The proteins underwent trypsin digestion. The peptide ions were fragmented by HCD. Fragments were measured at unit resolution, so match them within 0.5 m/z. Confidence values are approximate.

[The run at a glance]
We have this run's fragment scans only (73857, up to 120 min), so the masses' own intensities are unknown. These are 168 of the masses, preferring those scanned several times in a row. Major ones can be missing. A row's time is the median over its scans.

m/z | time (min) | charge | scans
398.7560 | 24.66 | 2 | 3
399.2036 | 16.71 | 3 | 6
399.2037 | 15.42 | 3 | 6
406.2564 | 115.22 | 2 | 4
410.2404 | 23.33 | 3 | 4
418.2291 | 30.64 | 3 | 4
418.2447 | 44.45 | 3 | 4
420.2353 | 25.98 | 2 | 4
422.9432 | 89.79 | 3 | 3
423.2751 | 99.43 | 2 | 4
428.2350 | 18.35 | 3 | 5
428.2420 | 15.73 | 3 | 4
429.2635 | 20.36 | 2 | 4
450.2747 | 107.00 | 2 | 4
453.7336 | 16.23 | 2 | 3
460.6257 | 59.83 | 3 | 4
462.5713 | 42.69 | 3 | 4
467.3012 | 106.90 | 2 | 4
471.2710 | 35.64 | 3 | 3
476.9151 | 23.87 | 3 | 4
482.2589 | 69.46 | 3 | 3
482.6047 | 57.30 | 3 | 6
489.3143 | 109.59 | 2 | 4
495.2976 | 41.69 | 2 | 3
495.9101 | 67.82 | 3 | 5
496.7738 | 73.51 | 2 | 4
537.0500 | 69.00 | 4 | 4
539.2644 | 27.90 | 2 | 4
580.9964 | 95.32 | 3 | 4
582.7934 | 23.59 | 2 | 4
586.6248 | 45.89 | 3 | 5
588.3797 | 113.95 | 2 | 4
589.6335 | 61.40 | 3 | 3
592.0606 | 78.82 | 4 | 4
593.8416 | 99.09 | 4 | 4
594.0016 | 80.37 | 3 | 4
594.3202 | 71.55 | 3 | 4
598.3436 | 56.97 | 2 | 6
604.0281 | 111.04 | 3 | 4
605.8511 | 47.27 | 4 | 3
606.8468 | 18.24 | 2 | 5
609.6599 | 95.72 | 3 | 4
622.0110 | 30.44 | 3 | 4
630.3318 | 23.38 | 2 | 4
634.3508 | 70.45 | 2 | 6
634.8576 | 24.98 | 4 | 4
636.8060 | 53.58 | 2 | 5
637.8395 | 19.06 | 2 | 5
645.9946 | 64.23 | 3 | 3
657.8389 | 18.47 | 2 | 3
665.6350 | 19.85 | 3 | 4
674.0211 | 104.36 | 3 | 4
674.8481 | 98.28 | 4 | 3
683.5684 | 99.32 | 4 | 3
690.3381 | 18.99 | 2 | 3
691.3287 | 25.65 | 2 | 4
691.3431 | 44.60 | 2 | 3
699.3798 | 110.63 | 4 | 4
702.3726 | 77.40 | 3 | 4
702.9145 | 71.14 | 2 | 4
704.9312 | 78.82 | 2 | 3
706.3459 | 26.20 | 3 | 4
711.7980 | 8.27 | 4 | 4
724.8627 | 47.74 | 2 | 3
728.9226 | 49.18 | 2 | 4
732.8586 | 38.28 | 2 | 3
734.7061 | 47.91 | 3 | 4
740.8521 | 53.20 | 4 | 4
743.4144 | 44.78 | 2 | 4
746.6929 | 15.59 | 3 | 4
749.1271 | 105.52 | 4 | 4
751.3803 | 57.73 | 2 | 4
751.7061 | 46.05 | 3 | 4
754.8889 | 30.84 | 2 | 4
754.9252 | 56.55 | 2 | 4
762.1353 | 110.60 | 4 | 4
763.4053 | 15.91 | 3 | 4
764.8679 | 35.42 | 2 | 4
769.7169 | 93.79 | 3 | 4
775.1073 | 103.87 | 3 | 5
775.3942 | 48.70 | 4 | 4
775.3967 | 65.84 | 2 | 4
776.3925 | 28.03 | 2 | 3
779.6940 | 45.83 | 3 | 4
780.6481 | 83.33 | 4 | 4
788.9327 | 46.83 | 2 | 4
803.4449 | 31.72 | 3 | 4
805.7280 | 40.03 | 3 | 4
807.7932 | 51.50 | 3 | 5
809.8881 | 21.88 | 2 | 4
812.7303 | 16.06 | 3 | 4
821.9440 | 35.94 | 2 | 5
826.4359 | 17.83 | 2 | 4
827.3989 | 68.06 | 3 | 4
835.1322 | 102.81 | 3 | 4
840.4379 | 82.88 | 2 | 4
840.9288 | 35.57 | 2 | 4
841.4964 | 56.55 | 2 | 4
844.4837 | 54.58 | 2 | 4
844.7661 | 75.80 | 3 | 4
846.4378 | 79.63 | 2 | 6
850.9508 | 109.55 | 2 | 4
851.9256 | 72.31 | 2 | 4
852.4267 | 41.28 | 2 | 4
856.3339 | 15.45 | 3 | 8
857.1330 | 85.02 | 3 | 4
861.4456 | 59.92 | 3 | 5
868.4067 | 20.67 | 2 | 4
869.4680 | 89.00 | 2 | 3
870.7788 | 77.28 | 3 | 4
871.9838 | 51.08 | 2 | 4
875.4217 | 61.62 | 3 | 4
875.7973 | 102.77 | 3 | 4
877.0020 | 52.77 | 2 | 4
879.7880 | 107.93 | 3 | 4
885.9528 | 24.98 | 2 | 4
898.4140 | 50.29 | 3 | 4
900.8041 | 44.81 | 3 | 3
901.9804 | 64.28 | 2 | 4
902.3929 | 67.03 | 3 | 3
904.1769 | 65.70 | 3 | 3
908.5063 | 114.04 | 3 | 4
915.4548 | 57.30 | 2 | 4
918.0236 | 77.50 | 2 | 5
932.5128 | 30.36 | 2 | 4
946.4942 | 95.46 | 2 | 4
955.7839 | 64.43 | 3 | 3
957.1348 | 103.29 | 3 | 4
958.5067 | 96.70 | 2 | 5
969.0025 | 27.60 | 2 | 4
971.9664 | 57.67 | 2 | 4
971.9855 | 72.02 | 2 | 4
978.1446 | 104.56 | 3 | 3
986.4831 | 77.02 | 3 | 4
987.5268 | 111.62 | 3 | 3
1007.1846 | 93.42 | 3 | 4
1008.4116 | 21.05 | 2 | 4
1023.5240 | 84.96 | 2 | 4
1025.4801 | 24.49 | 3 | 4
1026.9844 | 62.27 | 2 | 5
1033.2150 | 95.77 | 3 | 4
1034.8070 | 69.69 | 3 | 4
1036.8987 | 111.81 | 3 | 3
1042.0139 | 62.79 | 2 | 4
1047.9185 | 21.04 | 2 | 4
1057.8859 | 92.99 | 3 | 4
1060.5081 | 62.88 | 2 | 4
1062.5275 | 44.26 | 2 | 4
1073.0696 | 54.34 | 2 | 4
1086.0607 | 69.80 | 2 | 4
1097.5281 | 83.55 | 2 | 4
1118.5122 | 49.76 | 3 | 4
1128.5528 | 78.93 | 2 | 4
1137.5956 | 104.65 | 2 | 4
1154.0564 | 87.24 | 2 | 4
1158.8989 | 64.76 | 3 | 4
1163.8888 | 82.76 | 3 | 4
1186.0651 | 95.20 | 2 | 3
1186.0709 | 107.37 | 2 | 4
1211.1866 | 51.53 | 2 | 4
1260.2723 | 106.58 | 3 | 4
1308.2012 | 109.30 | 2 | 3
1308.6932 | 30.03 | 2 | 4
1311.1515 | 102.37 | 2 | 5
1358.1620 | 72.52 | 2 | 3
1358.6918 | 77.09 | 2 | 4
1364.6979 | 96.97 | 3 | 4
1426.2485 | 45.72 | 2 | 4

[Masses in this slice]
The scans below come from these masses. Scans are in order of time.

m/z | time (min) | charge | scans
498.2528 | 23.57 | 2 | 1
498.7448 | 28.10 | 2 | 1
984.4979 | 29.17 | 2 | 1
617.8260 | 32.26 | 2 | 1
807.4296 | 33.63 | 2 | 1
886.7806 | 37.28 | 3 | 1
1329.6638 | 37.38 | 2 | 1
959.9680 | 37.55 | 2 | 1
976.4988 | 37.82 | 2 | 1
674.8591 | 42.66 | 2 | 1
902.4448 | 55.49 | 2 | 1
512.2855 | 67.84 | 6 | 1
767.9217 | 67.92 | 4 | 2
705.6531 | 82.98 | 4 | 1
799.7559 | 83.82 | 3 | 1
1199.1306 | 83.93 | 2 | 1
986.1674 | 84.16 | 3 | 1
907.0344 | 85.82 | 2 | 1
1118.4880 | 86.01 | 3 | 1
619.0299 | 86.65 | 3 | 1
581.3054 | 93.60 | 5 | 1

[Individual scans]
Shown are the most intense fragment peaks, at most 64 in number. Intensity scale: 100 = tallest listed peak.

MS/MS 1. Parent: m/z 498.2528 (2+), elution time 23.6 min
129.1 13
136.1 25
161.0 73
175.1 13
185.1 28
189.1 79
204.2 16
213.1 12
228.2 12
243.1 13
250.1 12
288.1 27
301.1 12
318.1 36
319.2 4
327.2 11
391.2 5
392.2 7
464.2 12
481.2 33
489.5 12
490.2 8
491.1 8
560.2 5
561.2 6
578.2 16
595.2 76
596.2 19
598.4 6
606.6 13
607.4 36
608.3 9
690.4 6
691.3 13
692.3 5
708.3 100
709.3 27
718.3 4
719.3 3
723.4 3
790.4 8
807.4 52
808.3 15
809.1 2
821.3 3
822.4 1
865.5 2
Labelled peaks: {"204.2": "y2", "318.1": "y3", "481.2": "y4", "595.2": "y5", "708.3": "y6", "807.4": "y7", "189.1": "b2", "288.1": "b3", "129.1": "y1-18", "301.1": "y3-17", "464.2": "y4-17", "578.2": "y5-17", "690.4": "y6-18", "691.3": "y6-17", "790.4": "y7-17", "161.0": "a2", "821.3": "a8", "490.2": "prec-17^2+", "136.1": "immonium Y", "596.2": "y5 13C", "692.3": "y6-17 13C", "709.3": "y6 13C", "808.3": "y7 13C"}
Likeliest peptide: GMVLNYNGK
Conf.: 99%

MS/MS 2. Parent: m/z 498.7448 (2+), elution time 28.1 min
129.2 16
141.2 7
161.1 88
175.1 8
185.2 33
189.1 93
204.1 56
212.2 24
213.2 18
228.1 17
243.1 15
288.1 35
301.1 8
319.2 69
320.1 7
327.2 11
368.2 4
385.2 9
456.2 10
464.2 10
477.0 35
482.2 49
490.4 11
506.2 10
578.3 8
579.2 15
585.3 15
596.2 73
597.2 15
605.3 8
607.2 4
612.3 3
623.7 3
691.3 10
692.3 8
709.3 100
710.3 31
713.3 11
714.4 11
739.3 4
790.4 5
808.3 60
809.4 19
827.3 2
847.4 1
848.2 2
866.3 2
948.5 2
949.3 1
Relative to scan 1, this peptide measures about 0.98 Da heavier. Recurring here: that scan's b2, b3 and y2.
Labelled peaks: {"204.1": "y2", "319.2": "y3", "482.2": "y4", "596.2": "y5", "709.3": "y6", "808.3": "y7", "189.1": "b2", "288.1": "b3", "301.1": "y3-18", "464.2": "y4-18", "579.2": "y5-17", "790.4": "y7-18", "161.1": "a2", "597.2": "y5 13C", "710.3": "y6 13C", "809.4": "y7 13C"}
Likeliest peptide: GMVLNYN[Deamidated]GK
Conf.: 99%

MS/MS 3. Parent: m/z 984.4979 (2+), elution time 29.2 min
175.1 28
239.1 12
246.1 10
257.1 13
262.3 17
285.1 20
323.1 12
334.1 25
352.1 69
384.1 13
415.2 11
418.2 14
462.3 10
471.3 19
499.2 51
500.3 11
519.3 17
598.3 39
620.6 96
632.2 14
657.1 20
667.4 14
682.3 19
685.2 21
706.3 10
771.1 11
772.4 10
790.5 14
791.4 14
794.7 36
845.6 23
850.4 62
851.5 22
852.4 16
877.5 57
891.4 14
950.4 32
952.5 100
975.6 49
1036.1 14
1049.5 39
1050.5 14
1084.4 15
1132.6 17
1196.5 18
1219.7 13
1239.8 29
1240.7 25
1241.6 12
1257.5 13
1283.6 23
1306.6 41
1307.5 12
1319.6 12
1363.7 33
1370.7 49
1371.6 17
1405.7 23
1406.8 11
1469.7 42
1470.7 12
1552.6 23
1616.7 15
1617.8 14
Labelled peaks: {"175.1": "y1", "418.2": "y4", "519.3": "y5", "632.2": "y6", "790.5": "y8", "1049.5": "y11", "1196.5": "y12", "1283.6": "y13", "1370.7": "y14", "1469.7": "y15", "1616.7": "y16", "877.5": "y17^2+", "352.1": "b3", "499.2": "b4", "598.3": "b5", "685.2": "b6", "772.4": "b7", "334.1": "b3-18", "667.4": "b6-18", "471.3": "a4", "891.4": "y9 or a8", "975.6": "prec-18^2+", "500.3": "b4 13C", "1050.5": "y11 13C", "1371.6": "y14 13C", "1470.7": "y15 13C", "1617.8": "y16 13C"}
Likeliest peptide: ITHFVSSM[Oxidation]GTTGTITGVSR
Conf.: 99%

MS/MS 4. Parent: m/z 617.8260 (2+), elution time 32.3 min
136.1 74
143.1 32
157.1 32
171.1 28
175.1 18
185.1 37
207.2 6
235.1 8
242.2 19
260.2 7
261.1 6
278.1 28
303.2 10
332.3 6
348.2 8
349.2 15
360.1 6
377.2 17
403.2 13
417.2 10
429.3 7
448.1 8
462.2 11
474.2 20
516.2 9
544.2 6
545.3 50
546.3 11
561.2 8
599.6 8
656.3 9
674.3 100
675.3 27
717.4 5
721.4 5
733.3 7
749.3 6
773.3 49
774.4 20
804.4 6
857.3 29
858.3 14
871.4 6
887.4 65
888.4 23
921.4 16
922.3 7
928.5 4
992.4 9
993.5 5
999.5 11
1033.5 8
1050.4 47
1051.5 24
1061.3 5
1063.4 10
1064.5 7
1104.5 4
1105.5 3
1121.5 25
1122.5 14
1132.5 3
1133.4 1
Labelled peaks: {"403.2": "y3", "474.2": "y4", "545.3": "y5", "674.3": "y6", "773.3": "y7", "887.4": "y8", "1050.4": "y9", "1121.5": "y10", "185.1": "b2", "348.2": "b3", "462.2": "b4", "656.3": "y6-18", "1033.5": "y9-17", "1104.5": "y10-17", "544.2": "b5-17", "157.1": "a2", "733.3": "a7", "804.4": "a8", "561.2": "b5 or y10^2+", "136.1": "immonium Y", "546.3": "y5 13C", "675.3": "y6 13C", "774.4": "y7 13C", "888.4": "y8 13C", "1051.5": "y9 13C", "1105.5": "y10-17 13C", "1122.5": "y10 13C"}
Likeliest peptide: IAYNVEAARVE
Conf.: 99%

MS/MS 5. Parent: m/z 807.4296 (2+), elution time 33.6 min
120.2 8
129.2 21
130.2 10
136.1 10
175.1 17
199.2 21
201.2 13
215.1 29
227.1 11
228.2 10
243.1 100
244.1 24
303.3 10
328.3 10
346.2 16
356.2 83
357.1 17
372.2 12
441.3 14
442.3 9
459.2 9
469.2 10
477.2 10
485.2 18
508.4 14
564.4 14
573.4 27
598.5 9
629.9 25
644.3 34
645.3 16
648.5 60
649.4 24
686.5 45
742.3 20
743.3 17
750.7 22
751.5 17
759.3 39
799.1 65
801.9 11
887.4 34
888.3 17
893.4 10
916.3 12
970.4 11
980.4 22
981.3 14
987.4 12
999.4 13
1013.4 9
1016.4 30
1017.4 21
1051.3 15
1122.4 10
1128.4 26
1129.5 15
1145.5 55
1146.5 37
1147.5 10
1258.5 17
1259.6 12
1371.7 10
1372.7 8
Labelled peaks: {"303.3": "y3", "644.3": "y7", "759.3": "y8", "887.4": "y9", "1016.4": "y10", "1145.5": "y11", "1258.5": "y12", "629.9": "y12^2+", "1371.7": "y13", "686.5": "y13^2+", "243.1": "b2", "356.2": "b3", "469.2": "b4", "598.5": "b5", "970.4": "b8", "999.4": "y10-17", "215.1": "a2", "328.3": "a3", "441.3": "a4", "573.4": "y6 or y11^2+", "357.1": "b3 13C", "645.3": "y7 13C", "888.3": "y9 13C", "1017.4": "y10 13C", "1146.5": "y11 13C", "1259.6": "y12 13C", "1372.7": "y13 13C"}
Likeliest peptide: IELIEEKDAGRGLGN
Conf.: 98%

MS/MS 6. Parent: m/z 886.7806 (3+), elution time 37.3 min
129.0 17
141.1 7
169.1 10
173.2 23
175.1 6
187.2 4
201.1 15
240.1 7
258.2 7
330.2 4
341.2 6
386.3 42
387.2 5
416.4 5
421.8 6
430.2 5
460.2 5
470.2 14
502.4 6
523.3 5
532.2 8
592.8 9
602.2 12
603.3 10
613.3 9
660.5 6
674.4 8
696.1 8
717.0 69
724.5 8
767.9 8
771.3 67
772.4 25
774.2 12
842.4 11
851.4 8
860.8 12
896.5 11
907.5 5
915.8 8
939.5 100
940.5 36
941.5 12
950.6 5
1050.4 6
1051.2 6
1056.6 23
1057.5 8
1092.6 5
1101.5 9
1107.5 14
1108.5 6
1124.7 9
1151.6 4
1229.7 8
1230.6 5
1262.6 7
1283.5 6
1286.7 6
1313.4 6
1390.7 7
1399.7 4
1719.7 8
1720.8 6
Labelled peaks: {"175.1": "y1", "532.2": "y5", "603.3": "y6", "674.4": "y7", "771.3": "y8", "386.3": "y8^2+", "842.4": "y9", "421.8": "y9^2+", "939.5": "y10", "470.2": "y10^2+", "1124.7": "y12", "950.6": "y20^2+", "1101.5": "y23^2+", "1229.7": "y26^2+", "201.1": "b2", "258.2": "b3", "896.5": "b9", "1107.5": "b11", "1390.7": "b14", "696.1": "b14^2+", "724.5": "b15^2+", "767.9": "b16^2+", "1719.7": "b18", "860.8": "b18^2+", "240.1": "b3-18", "851.4": "b18-18^2+", "430.2": "a5", "173.2": "a2 or b4^2+", "772.4": "y8 13C", "940.5": "y10 13C", "1108.5": "b11 13C", "1720.8": "b18 13C"}
Likeliest peptide: SLGSLTSLHPNPGEGSGQPAPAAGTQAR
Conf.: 99%

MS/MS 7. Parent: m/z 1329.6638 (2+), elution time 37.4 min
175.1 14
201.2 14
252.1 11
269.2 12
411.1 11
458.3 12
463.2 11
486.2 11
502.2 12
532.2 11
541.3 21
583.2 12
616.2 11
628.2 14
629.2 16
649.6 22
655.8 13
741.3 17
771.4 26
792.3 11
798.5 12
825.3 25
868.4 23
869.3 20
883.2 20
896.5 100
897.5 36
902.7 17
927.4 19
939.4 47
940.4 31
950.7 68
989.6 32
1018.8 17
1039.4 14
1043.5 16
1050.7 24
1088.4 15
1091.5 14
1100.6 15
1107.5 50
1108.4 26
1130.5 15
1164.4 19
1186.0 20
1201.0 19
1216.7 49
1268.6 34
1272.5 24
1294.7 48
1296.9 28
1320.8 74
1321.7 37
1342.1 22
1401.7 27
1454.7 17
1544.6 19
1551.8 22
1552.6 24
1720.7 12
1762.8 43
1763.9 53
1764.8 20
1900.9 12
The same neutral mass as scan 6, at another charge and at about the same time. Shared peaks include that scan's b2, b9, b11, y1, y5, y8, y10 and y20^2+.
Labelled peaks: {"175.1": "y1", "532.2": "y5", "771.4": "y8", "939.4": "y10", "1268.6": "y14", "1454.7": "y16", "1551.8": "y17", "1762.8": "y19", "950.7": "y20^2+", "1050.7": "y22^2+", "1201.0": "y25^2+", "201.2": "b2", "458.3": "b5", "896.5": "b9", "1107.5": "b11", "541.3": "b6-18", "628.2": "b7-18", "629.2": "b7-17", "741.3": "b8-18", "868.4": "a9", "1320.8": "prec-18^2+", "897.5": "b9 13C", "940.4": "y10 13C", "1108.4": "b11 13C", "1552.6": "y17 13C", "1763.9": "y19 13C"}
Likeliest peptide: SLGSLTSLHPNPGEGSGQPAPAAGTQAR
Conf.: 90%

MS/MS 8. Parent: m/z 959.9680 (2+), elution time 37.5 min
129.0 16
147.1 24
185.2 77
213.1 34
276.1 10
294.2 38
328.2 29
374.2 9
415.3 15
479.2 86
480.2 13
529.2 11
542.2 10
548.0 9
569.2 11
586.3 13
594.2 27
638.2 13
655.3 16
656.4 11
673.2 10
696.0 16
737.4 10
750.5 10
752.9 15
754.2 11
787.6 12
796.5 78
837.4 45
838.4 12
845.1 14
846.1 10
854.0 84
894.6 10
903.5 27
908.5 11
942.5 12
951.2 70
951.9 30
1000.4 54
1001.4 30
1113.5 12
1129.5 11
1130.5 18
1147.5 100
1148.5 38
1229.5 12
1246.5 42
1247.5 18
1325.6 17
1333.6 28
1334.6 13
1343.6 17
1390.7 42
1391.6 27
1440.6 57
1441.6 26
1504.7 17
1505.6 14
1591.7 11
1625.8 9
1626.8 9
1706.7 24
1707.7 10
Labelled peaks: {"147.1": "y1", "294.2": "y2", "479.2": "y4", "594.2": "y5", "750.5": "y6", "837.4": "y7", "1000.4": "y8", "1147.5": "y9", "1246.5": "y10", "1333.6": "y11", "1390.7": "y12", "696.0": "y12^2+", "1504.7": "y13", "752.9": "y13^2+", "1591.7": "y14", "796.5": "y14^2+", "1706.7": "y15", "854.0": "y15^2+", "903.5": "y16^2+", "213.1": "b2", "328.2": "b3", "415.3": "b4", "529.2": "b5", "586.3": "b6", "673.2": "b7", "1325.6": "b12", "1440.6": "b13", "1625.8": "b15", "129.0": "y1-18", "276.1": "y2-18", "1129.5": "y9-18", "1130.5": "y9-17", "1229.5": "y10-17", "569.2": "b6-17", "655.3": "b7-18", "754.2": "b8-18", "185.2": "a2", "951.2": "prec-18^2+", "951.9": "prec-17^2+", "480.2": "y4 13C", "838.4": "y7 13C", "1001.4": "y8 13C", "1148.5": "y9 13C", "1247.5": "y10 13C", "1334.6": "y11 13C", "1391.6": "y12 13C", "1441.6": "b13 13C", "1505.6": "y13 13C", "1626.8": "b15 13C", "1707.7": "y15 13C"}
Likeliest peptide: LVDSNGSVFYSRN[Deamidated]GQFK
Conf.: 95%

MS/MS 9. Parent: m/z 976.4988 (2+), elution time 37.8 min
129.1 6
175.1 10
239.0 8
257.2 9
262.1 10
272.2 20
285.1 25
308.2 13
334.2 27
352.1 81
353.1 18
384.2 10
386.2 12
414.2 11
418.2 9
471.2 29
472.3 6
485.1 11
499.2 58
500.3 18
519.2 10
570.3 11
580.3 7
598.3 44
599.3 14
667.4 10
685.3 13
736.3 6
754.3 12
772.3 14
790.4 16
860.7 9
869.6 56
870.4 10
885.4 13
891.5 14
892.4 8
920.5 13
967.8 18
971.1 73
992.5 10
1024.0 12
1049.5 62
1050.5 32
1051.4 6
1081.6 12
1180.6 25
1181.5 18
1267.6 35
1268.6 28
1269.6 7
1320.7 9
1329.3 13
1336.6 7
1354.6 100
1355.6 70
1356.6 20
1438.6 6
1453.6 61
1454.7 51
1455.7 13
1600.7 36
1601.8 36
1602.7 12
Against scan 3, this peptide measures about 16.00 Da lighter. The peaks in common include that scan's b5, b6, b7, y1, y4, y5, y8 and y11. Shifted by that mass: scan 3's y12 to 1180.6, y13 to 1267.6, y14 to 1354.6, y15 to 1453.6, y16 to 1600.7.
Labelled peaks: {"175.1": "y1", "262.1": "y2", "418.2": "y4", "519.2": "y5", "790.4": "y8", "891.5": "y9", "992.5": "y10", "1049.5": "y11", "1180.6": "y12", "1267.6": "y13", "1354.6": "y14", "1453.6": "y15", "1600.7": "y16", "869.6": "y17^2+", "352.1": "b3", "499.2": "b4", "598.3": "b5", "685.3": "b6", "772.3": "b7", "1320.7": "b13", "1336.6": "y14-18", "334.2": "b3-18", "580.3": "b5-18", "667.4": "b6-18", "754.3": "b7-18", "885.4": "b8-18", "471.2": "a4", "570.3": "a5", "967.8": "prec-18^2+", "353.1": "b3 13C", "500.3": "b4 13C", "599.3": "b5 13C", "892.4": "y9 13C", "1050.5": "y11 13C", "1181.5": "y12 13C", "1268.6": "y13 13C", "1355.6": "y14 13C", "1454.7": "y15 13C", "1601.8": "y16 13C"}
Likeliest peptide: ITHFVSSMGTTGTITGVSR
Conf.: 99%

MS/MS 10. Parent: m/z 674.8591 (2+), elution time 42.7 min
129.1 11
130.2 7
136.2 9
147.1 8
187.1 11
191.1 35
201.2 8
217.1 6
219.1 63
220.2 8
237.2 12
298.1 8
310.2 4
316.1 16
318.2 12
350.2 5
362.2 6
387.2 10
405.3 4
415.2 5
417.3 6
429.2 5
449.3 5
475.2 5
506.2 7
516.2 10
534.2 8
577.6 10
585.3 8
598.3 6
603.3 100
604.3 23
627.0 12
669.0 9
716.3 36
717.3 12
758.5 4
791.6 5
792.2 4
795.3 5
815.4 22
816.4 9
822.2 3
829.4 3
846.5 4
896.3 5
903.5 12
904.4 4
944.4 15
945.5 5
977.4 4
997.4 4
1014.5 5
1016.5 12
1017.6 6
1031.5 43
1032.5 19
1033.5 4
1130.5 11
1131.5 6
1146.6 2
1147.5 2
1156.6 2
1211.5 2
Labelled peaks: {"147.1": "y1", "362.2": "y4", "449.3": "y5", "603.3": "y7", "716.3": "y8", "815.4": "y9", "944.4": "y10", "1031.5": "y11", "1130.5": "y12", "219.1": "b2", "318.2": "b3", "405.3": "b4", "534.2": "b5", "1131.5": "b12", "129.1": "y1-18", "585.3": "y7-18", "1014.5": "y11-17", "387.2": "b4-18", "516.2": "b5-18", "191.1": "a2", "1016.5": "a11", "604.3": "y7 13C", "717.3": "y8 13C", "816.4": "y9 13C", "945.5": "y10 13C", "1032.5": "y11 13C"}
Likeliest peptide: AFVSEVLPGSGSAK
Conf.: 99%

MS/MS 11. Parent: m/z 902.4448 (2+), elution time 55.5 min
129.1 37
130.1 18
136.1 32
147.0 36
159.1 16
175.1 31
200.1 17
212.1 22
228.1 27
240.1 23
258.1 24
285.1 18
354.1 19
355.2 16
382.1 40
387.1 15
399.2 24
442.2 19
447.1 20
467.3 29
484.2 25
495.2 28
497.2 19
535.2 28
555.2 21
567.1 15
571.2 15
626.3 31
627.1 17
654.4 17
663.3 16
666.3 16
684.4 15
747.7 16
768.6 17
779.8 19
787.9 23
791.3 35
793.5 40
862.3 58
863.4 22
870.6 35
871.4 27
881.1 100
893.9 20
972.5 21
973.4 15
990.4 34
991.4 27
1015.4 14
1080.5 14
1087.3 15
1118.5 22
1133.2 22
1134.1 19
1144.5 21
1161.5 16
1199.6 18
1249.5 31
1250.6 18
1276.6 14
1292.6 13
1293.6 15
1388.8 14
Labelled peaks: no assignments
Likeliest peptide: unidentified

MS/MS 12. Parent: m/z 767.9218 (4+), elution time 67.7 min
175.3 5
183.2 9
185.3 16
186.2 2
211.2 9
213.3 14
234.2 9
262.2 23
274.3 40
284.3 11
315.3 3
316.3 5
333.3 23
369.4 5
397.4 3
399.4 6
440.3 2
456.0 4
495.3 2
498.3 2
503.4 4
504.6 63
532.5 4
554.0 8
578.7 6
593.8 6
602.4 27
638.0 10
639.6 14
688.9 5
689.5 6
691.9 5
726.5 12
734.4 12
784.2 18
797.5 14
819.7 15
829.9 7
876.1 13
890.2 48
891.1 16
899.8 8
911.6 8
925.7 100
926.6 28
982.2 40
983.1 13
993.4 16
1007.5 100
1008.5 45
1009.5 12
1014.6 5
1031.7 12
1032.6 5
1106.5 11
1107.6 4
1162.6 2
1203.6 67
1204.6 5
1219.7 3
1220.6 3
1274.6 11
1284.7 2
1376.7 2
Labelled peaks: {"175.3": "y1", "274.3": "y2", "726.5": "y6", "797.5": "y7", "399.4": "y7^2+", "456.0": "y8^2+", "1007.5": "y9", "504.6": "y9^2+", "554.0": "y10^2+", "1219.7": "y11", "213.3": "b2", "284.3": "b3", "397.4": "b4", "532.5": "b10^2+", "1162.6": "b11", "688.9": "b13^2+", "890.2": "b17^2+", "925.7": "b18^2+", "982.2": "b19^2+", "1031.7": "b20^2+", "185.3": "a2", "369.4": "a4", "639.6": "b12^2+ or y5", "1008.5": "y9 13C"}
Likeliest peptide: VLALAALHHHVDVASEDALVPLASHLDVR
Conf.: 99%

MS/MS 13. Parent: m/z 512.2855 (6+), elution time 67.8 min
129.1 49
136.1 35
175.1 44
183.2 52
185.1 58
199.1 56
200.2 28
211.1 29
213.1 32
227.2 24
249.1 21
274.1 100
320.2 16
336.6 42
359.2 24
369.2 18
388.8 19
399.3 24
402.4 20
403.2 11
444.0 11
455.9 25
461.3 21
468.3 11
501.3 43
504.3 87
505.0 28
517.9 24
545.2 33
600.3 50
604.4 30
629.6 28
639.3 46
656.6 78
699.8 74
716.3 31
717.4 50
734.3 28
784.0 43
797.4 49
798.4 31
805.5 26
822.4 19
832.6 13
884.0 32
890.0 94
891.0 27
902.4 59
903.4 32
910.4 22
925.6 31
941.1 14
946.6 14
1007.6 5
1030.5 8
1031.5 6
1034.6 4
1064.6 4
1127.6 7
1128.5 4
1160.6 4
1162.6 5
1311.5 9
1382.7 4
The same neutral mass as scan 12, in a different charge state and at about the same time. Shared peaks include scan 12's b18^2+, y1, y2, y7, y7^2+, y8^2+, y9 and y9^2+.
Labelled peaks: {"175.1": "y1", "274.1": "y2", "639.3": "y5", "320.2": "y5^2+", "797.4": "y7", "399.3": "y7^2+", "910.4": "y8", "455.9": "y8^2+", "1007.6": "y9", "504.3": "y9^2+", "213.1": "b2", "468.3": "b5", "1162.6": "b11", "832.6": "b16^2+", "890.0": "b17^2+", "925.6": "b18^2+", "1127.6": "b22-18^2+", "185.1": "a2", "369.2": "a4", "798.4": "y7 13C"}
Likeliest peptide: VLALAALHHHVDVASEDALVPLASHLDVR
Conf.: 99%

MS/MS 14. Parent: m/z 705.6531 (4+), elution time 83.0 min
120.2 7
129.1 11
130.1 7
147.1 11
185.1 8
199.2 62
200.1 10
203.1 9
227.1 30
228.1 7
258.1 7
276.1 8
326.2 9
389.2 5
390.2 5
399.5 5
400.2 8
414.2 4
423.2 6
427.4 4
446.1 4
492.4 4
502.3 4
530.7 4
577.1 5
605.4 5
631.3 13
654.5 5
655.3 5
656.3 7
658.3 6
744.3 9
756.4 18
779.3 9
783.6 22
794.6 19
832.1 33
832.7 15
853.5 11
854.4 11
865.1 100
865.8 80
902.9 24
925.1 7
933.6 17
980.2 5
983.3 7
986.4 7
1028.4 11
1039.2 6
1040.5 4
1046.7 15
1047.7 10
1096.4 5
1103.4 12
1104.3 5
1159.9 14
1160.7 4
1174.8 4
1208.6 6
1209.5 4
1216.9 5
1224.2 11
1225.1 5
Labelled peaks: {"147.1": "y1", "276.1": "y2", "389.2": "y3", "502.3": "y4", "631.3": "y5", "783.6": "y13^2+", "1040.5": "y17^2+", "756.4": "y19^3+", "794.6": "y20^3+", "865.1": "y22^3+", "902.9": "y23^3+", "227.1": "b2", "326.2": "b3", "983.3": "b9", "1046.7": "b18^2+", "1159.9": "b20^2+", "129.1": "y1-18", "258.1": "y2-18", "199.2": "a2", "832.1": "y21^3+ or y14-18^2+"}
Likeliest peptide: IIVIDVSENRDERLVLINPELLEK
Conf.: 99%

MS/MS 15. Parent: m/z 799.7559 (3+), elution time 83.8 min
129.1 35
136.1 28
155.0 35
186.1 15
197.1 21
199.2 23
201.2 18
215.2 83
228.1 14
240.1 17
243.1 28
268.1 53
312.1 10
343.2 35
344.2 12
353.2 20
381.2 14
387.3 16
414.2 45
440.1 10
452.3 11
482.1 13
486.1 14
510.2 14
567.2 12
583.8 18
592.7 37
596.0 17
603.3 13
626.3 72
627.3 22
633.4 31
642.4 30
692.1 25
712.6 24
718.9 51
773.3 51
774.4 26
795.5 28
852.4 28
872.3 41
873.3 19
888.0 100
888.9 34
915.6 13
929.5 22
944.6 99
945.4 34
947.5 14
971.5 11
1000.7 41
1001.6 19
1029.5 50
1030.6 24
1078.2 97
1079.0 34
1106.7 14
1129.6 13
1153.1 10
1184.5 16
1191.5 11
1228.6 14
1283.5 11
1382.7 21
Labelled peaks: {"343.2": "y3", "414.2": "y4", "626.3": "y6", "773.3": "y7", "387.3": "y7^2+", "872.3": "y8", "971.5": "y9", "1129.6": "y11", "852.4": "y16^2+", "888.0": "y17^2+", "944.6": "y18^2+", "1000.7": "y19^2+", "1029.5": "y20^2+", "1078.2": "y21^2+", "243.1": "b2", "510.2": "b5", "129.1": "y1-18", "228.1": "y2-18", "215.2": "a2", "312.1": "a3", "627.3": "y6 13C", "774.4": "y7 13C", "873.3": "y8 13C"}
Likeliest peptide: ELPGLIADGRDMGTVVFPDAPVK
Conf.: 99%

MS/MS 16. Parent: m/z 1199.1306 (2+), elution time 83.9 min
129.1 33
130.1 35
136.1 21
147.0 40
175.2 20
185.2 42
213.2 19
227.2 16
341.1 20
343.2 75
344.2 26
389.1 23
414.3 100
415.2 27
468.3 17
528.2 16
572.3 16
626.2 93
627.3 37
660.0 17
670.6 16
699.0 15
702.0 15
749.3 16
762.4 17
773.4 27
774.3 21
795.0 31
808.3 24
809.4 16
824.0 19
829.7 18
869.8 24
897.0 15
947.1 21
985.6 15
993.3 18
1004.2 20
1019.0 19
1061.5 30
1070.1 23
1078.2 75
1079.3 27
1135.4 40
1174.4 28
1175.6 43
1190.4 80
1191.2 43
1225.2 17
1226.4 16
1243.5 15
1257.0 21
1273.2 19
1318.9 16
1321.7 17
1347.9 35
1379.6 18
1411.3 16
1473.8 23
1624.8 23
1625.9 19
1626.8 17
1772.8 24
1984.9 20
The same neutral mass as scan 15, in a different charge state and at about the same time. Recurring here: scan 15's y3, y4, y6, y7 and y21^2+.
Labelled peaks: {"147.0": "y1", "343.2": "y3", "414.3": "y4", "626.2": "y6", "773.4": "y7", "795.0": "y15^2+", "1078.2": "y21^2+", "809.4": "b8", "1624.8": "b16", "129.1": "y1-18", "130.1": "y1-17", "1243.5": "y12-17", "1190.4": "prec-18^2+", "415.2": "y4 13C", "627.3": "y6 13C", "1625.9": "b16 13C"}
Likeliest peptide: ELPGLIADGRDMGTVVFPDAPVK
Conf.: 90%

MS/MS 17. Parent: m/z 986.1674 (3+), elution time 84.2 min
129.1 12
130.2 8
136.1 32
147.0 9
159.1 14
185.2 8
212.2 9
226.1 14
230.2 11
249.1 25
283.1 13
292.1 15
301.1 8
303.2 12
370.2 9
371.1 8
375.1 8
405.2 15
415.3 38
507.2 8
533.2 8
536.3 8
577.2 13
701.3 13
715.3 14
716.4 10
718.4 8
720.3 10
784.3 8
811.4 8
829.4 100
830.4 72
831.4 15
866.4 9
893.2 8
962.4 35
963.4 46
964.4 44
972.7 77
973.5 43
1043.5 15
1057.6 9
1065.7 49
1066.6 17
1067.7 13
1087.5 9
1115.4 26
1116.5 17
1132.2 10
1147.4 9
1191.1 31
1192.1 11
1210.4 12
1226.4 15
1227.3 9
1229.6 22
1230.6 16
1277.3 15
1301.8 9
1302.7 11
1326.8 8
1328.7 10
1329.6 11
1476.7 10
Labelled peaks: {"147.0": "y1", "303.2": "y2", "829.4": "y8", "415.3": "y8^2+", "1043.5": "y10", "1229.6": "y12", "1328.7": "y13", "972.7": "y19^2+", "1065.7": "y20^2+", "1147.4": "y21^2+", "1226.4": "y23^2+", "405.2": "b3", "577.2": "b5", "507.2": "b8^2+", "129.1": "y1-18", "715.3": "y7-17", "811.4": "y8-18", "249.1": "a2", "136.1": "immonium Y", "159.1": "immonium W", "1230.6": "y12 13C"}
Likeliest peptide: LYQTASYWPQGSVFVSVVDPGVGTDRK
Conf.: 99%

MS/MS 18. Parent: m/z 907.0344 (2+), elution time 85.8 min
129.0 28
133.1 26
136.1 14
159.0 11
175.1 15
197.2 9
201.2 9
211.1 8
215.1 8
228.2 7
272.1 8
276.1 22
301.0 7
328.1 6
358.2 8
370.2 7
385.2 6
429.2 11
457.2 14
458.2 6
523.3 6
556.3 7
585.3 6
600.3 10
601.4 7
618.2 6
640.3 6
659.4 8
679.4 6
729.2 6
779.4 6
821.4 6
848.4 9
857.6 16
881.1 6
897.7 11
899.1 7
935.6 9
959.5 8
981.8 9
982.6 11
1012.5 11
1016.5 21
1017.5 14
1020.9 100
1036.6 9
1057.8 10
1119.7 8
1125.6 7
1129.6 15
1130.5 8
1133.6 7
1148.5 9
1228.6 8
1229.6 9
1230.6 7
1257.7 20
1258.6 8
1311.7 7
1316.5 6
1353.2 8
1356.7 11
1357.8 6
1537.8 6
Labelled peaks: {"175.1": "y1", "276.1": "y2", "618.2": "y5", "959.5": "y8", "1016.5": "y9", "1129.6": "y10", "1257.7": "y11", "1356.7": "y12", "679.4": "y12^2+", "857.6": "y15^2+", "197.2": "b2", "457.2": "b4", "556.3": "b5", "1537.8": "b14", "600.3": "y5-18", "779.4": "b7-18", "429.2": "a4", "1017.5": "y9 13C", "1130.5": "y10 13C", "1258.6": "y11 13C", "1357.8": "y12 13C"}
Likeliest peptide: VPLFVQIGEVIKVDTR
Conf.: 99%

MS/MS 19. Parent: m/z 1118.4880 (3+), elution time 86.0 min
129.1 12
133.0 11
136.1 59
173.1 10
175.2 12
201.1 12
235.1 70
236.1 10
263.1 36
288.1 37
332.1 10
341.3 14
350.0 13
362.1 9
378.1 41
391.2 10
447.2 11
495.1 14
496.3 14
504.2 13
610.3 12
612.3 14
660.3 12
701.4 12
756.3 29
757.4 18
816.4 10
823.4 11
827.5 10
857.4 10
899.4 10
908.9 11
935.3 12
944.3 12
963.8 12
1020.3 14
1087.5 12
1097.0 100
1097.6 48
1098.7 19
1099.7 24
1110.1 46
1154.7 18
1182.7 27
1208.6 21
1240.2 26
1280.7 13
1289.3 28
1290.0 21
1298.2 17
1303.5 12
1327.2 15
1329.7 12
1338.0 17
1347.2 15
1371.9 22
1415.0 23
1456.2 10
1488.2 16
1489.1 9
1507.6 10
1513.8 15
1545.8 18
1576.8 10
Labelled peaks: {"496.3": "y4", "756.3": "y6", "857.4": "y7", "1020.3": "y8", "1507.6": "y12", "1097.0": "y17^2+", "1154.7": "y18^2+", "1290.0": "y21^2+", "1371.9": "y22^2+", "1415.0": "y23^2+", "263.1": "b2", "378.1": "b3", "612.3": "b5", "1110.1": "b18^2+", "129.1": "y1-18", "235.1": "a2", "350.0": "a3", "136.1": "immonium Y", "757.4": "y6 13C"}
Likeliest peptide: YVDFSYVDGN[Deamidated]EYVFM[Oxidation]DKEDYTPYTFTK
Conf.: 60%
Competing matches: YVDFSYVDGNEYVFM[Oxidation]DKEDYTPYTFTK isolated at M+1 [30%]
The extra dalton could be deamidation or an isotope peak.

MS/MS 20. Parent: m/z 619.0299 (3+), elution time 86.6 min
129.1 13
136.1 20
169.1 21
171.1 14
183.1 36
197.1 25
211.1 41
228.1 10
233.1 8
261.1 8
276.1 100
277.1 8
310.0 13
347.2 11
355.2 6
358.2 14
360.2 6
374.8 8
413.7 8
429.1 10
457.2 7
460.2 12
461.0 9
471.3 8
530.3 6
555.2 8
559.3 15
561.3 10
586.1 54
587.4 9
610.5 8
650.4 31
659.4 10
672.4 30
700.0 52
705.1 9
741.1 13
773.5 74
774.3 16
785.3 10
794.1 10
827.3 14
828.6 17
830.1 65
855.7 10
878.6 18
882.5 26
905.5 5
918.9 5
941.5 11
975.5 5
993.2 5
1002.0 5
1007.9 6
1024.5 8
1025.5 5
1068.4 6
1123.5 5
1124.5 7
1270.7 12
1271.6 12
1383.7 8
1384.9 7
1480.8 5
Labelled peaks: no assignments
Likeliest peptide: no confident match

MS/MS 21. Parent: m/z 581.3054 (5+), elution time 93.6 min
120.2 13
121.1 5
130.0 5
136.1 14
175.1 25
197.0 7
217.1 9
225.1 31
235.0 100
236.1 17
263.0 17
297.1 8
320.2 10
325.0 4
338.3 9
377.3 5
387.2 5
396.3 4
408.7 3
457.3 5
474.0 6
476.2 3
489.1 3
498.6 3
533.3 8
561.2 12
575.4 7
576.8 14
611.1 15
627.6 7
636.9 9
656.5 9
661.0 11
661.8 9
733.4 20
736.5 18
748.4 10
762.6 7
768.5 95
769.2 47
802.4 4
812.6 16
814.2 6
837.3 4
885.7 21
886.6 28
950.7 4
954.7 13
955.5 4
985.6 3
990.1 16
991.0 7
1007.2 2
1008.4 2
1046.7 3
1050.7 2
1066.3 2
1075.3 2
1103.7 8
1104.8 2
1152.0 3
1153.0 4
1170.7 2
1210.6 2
Labelled peaks: {"175.1": "y1", "387.2": "y3", "561.2": "y5", "837.3": "y7", "627.6": "y10^2+", "748.4": "y12^2+", "812.6": "y13^2+", "954.7": "y15^2+", "636.9": "y15^3+", "990.1": "y16^2+", "1046.7": "y17^2+", "1075.3": "y18^2+", "1103.7": "y19^2+", "1152.0": "y20^2+", "768.5": "y20^3+", "814.2": "y21^3+", "263.0": "b2", "769.2": "b14^2+", "457.3": "y4-17", "235.0": "a2", "120.2": "immonium F"}
Likeliest peptide: DFLSHPGGIAHFEQLRLFFESSLVR
Conf.: 99%

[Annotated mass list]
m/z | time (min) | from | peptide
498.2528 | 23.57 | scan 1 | GMVLNYNGK
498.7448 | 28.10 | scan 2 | GMVLNYN[Deamidated]GK
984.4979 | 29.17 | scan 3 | ITHFVSSM[Oxidation]GTTGTITGVSR
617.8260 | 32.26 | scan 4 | IAYNVEAARVE
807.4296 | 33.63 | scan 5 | IELIEEKDAGRGLGN
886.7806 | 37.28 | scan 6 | SLGSLTSLHPNPGEGSGQPAPAAGTQAR
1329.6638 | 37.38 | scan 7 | SLGSLTSLHPNPGEGSGQPAPAAGTQAR
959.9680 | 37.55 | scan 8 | LVDSNGSVFYSRN[Deamidated]GQFK
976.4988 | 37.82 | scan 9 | ITHFVSSMGTTGTITGVSR
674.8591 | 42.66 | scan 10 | AFVSEVLPGSGSAK
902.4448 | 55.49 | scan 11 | unassigned
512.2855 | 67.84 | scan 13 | VLALAALHHHVDVASEDALVPLASHLDVR
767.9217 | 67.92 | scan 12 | VLALAALHHHVDVASEDALVPLASHLDVR
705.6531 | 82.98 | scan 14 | IIVIDVSENRDERLVLINPELLEK
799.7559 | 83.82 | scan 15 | ELPGLIADGRDMGTVVFPDAPVK
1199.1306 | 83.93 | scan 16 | ELPGLIADGRDMGTVVFPDAPVK
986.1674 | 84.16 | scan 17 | LYQTASYWPQGSVFVSVVDPGVGTDRK
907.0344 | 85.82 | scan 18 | VPLFVQIGEVIKVDTR
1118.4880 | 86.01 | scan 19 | YVDFSYVDGN[Deamidated]EYVFM[Oxidation]DKEDYTPYTFTK (uncertain)
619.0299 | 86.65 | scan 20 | unassigned
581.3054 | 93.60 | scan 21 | DFLSHPGGIAHFEQLRLFFESSLVR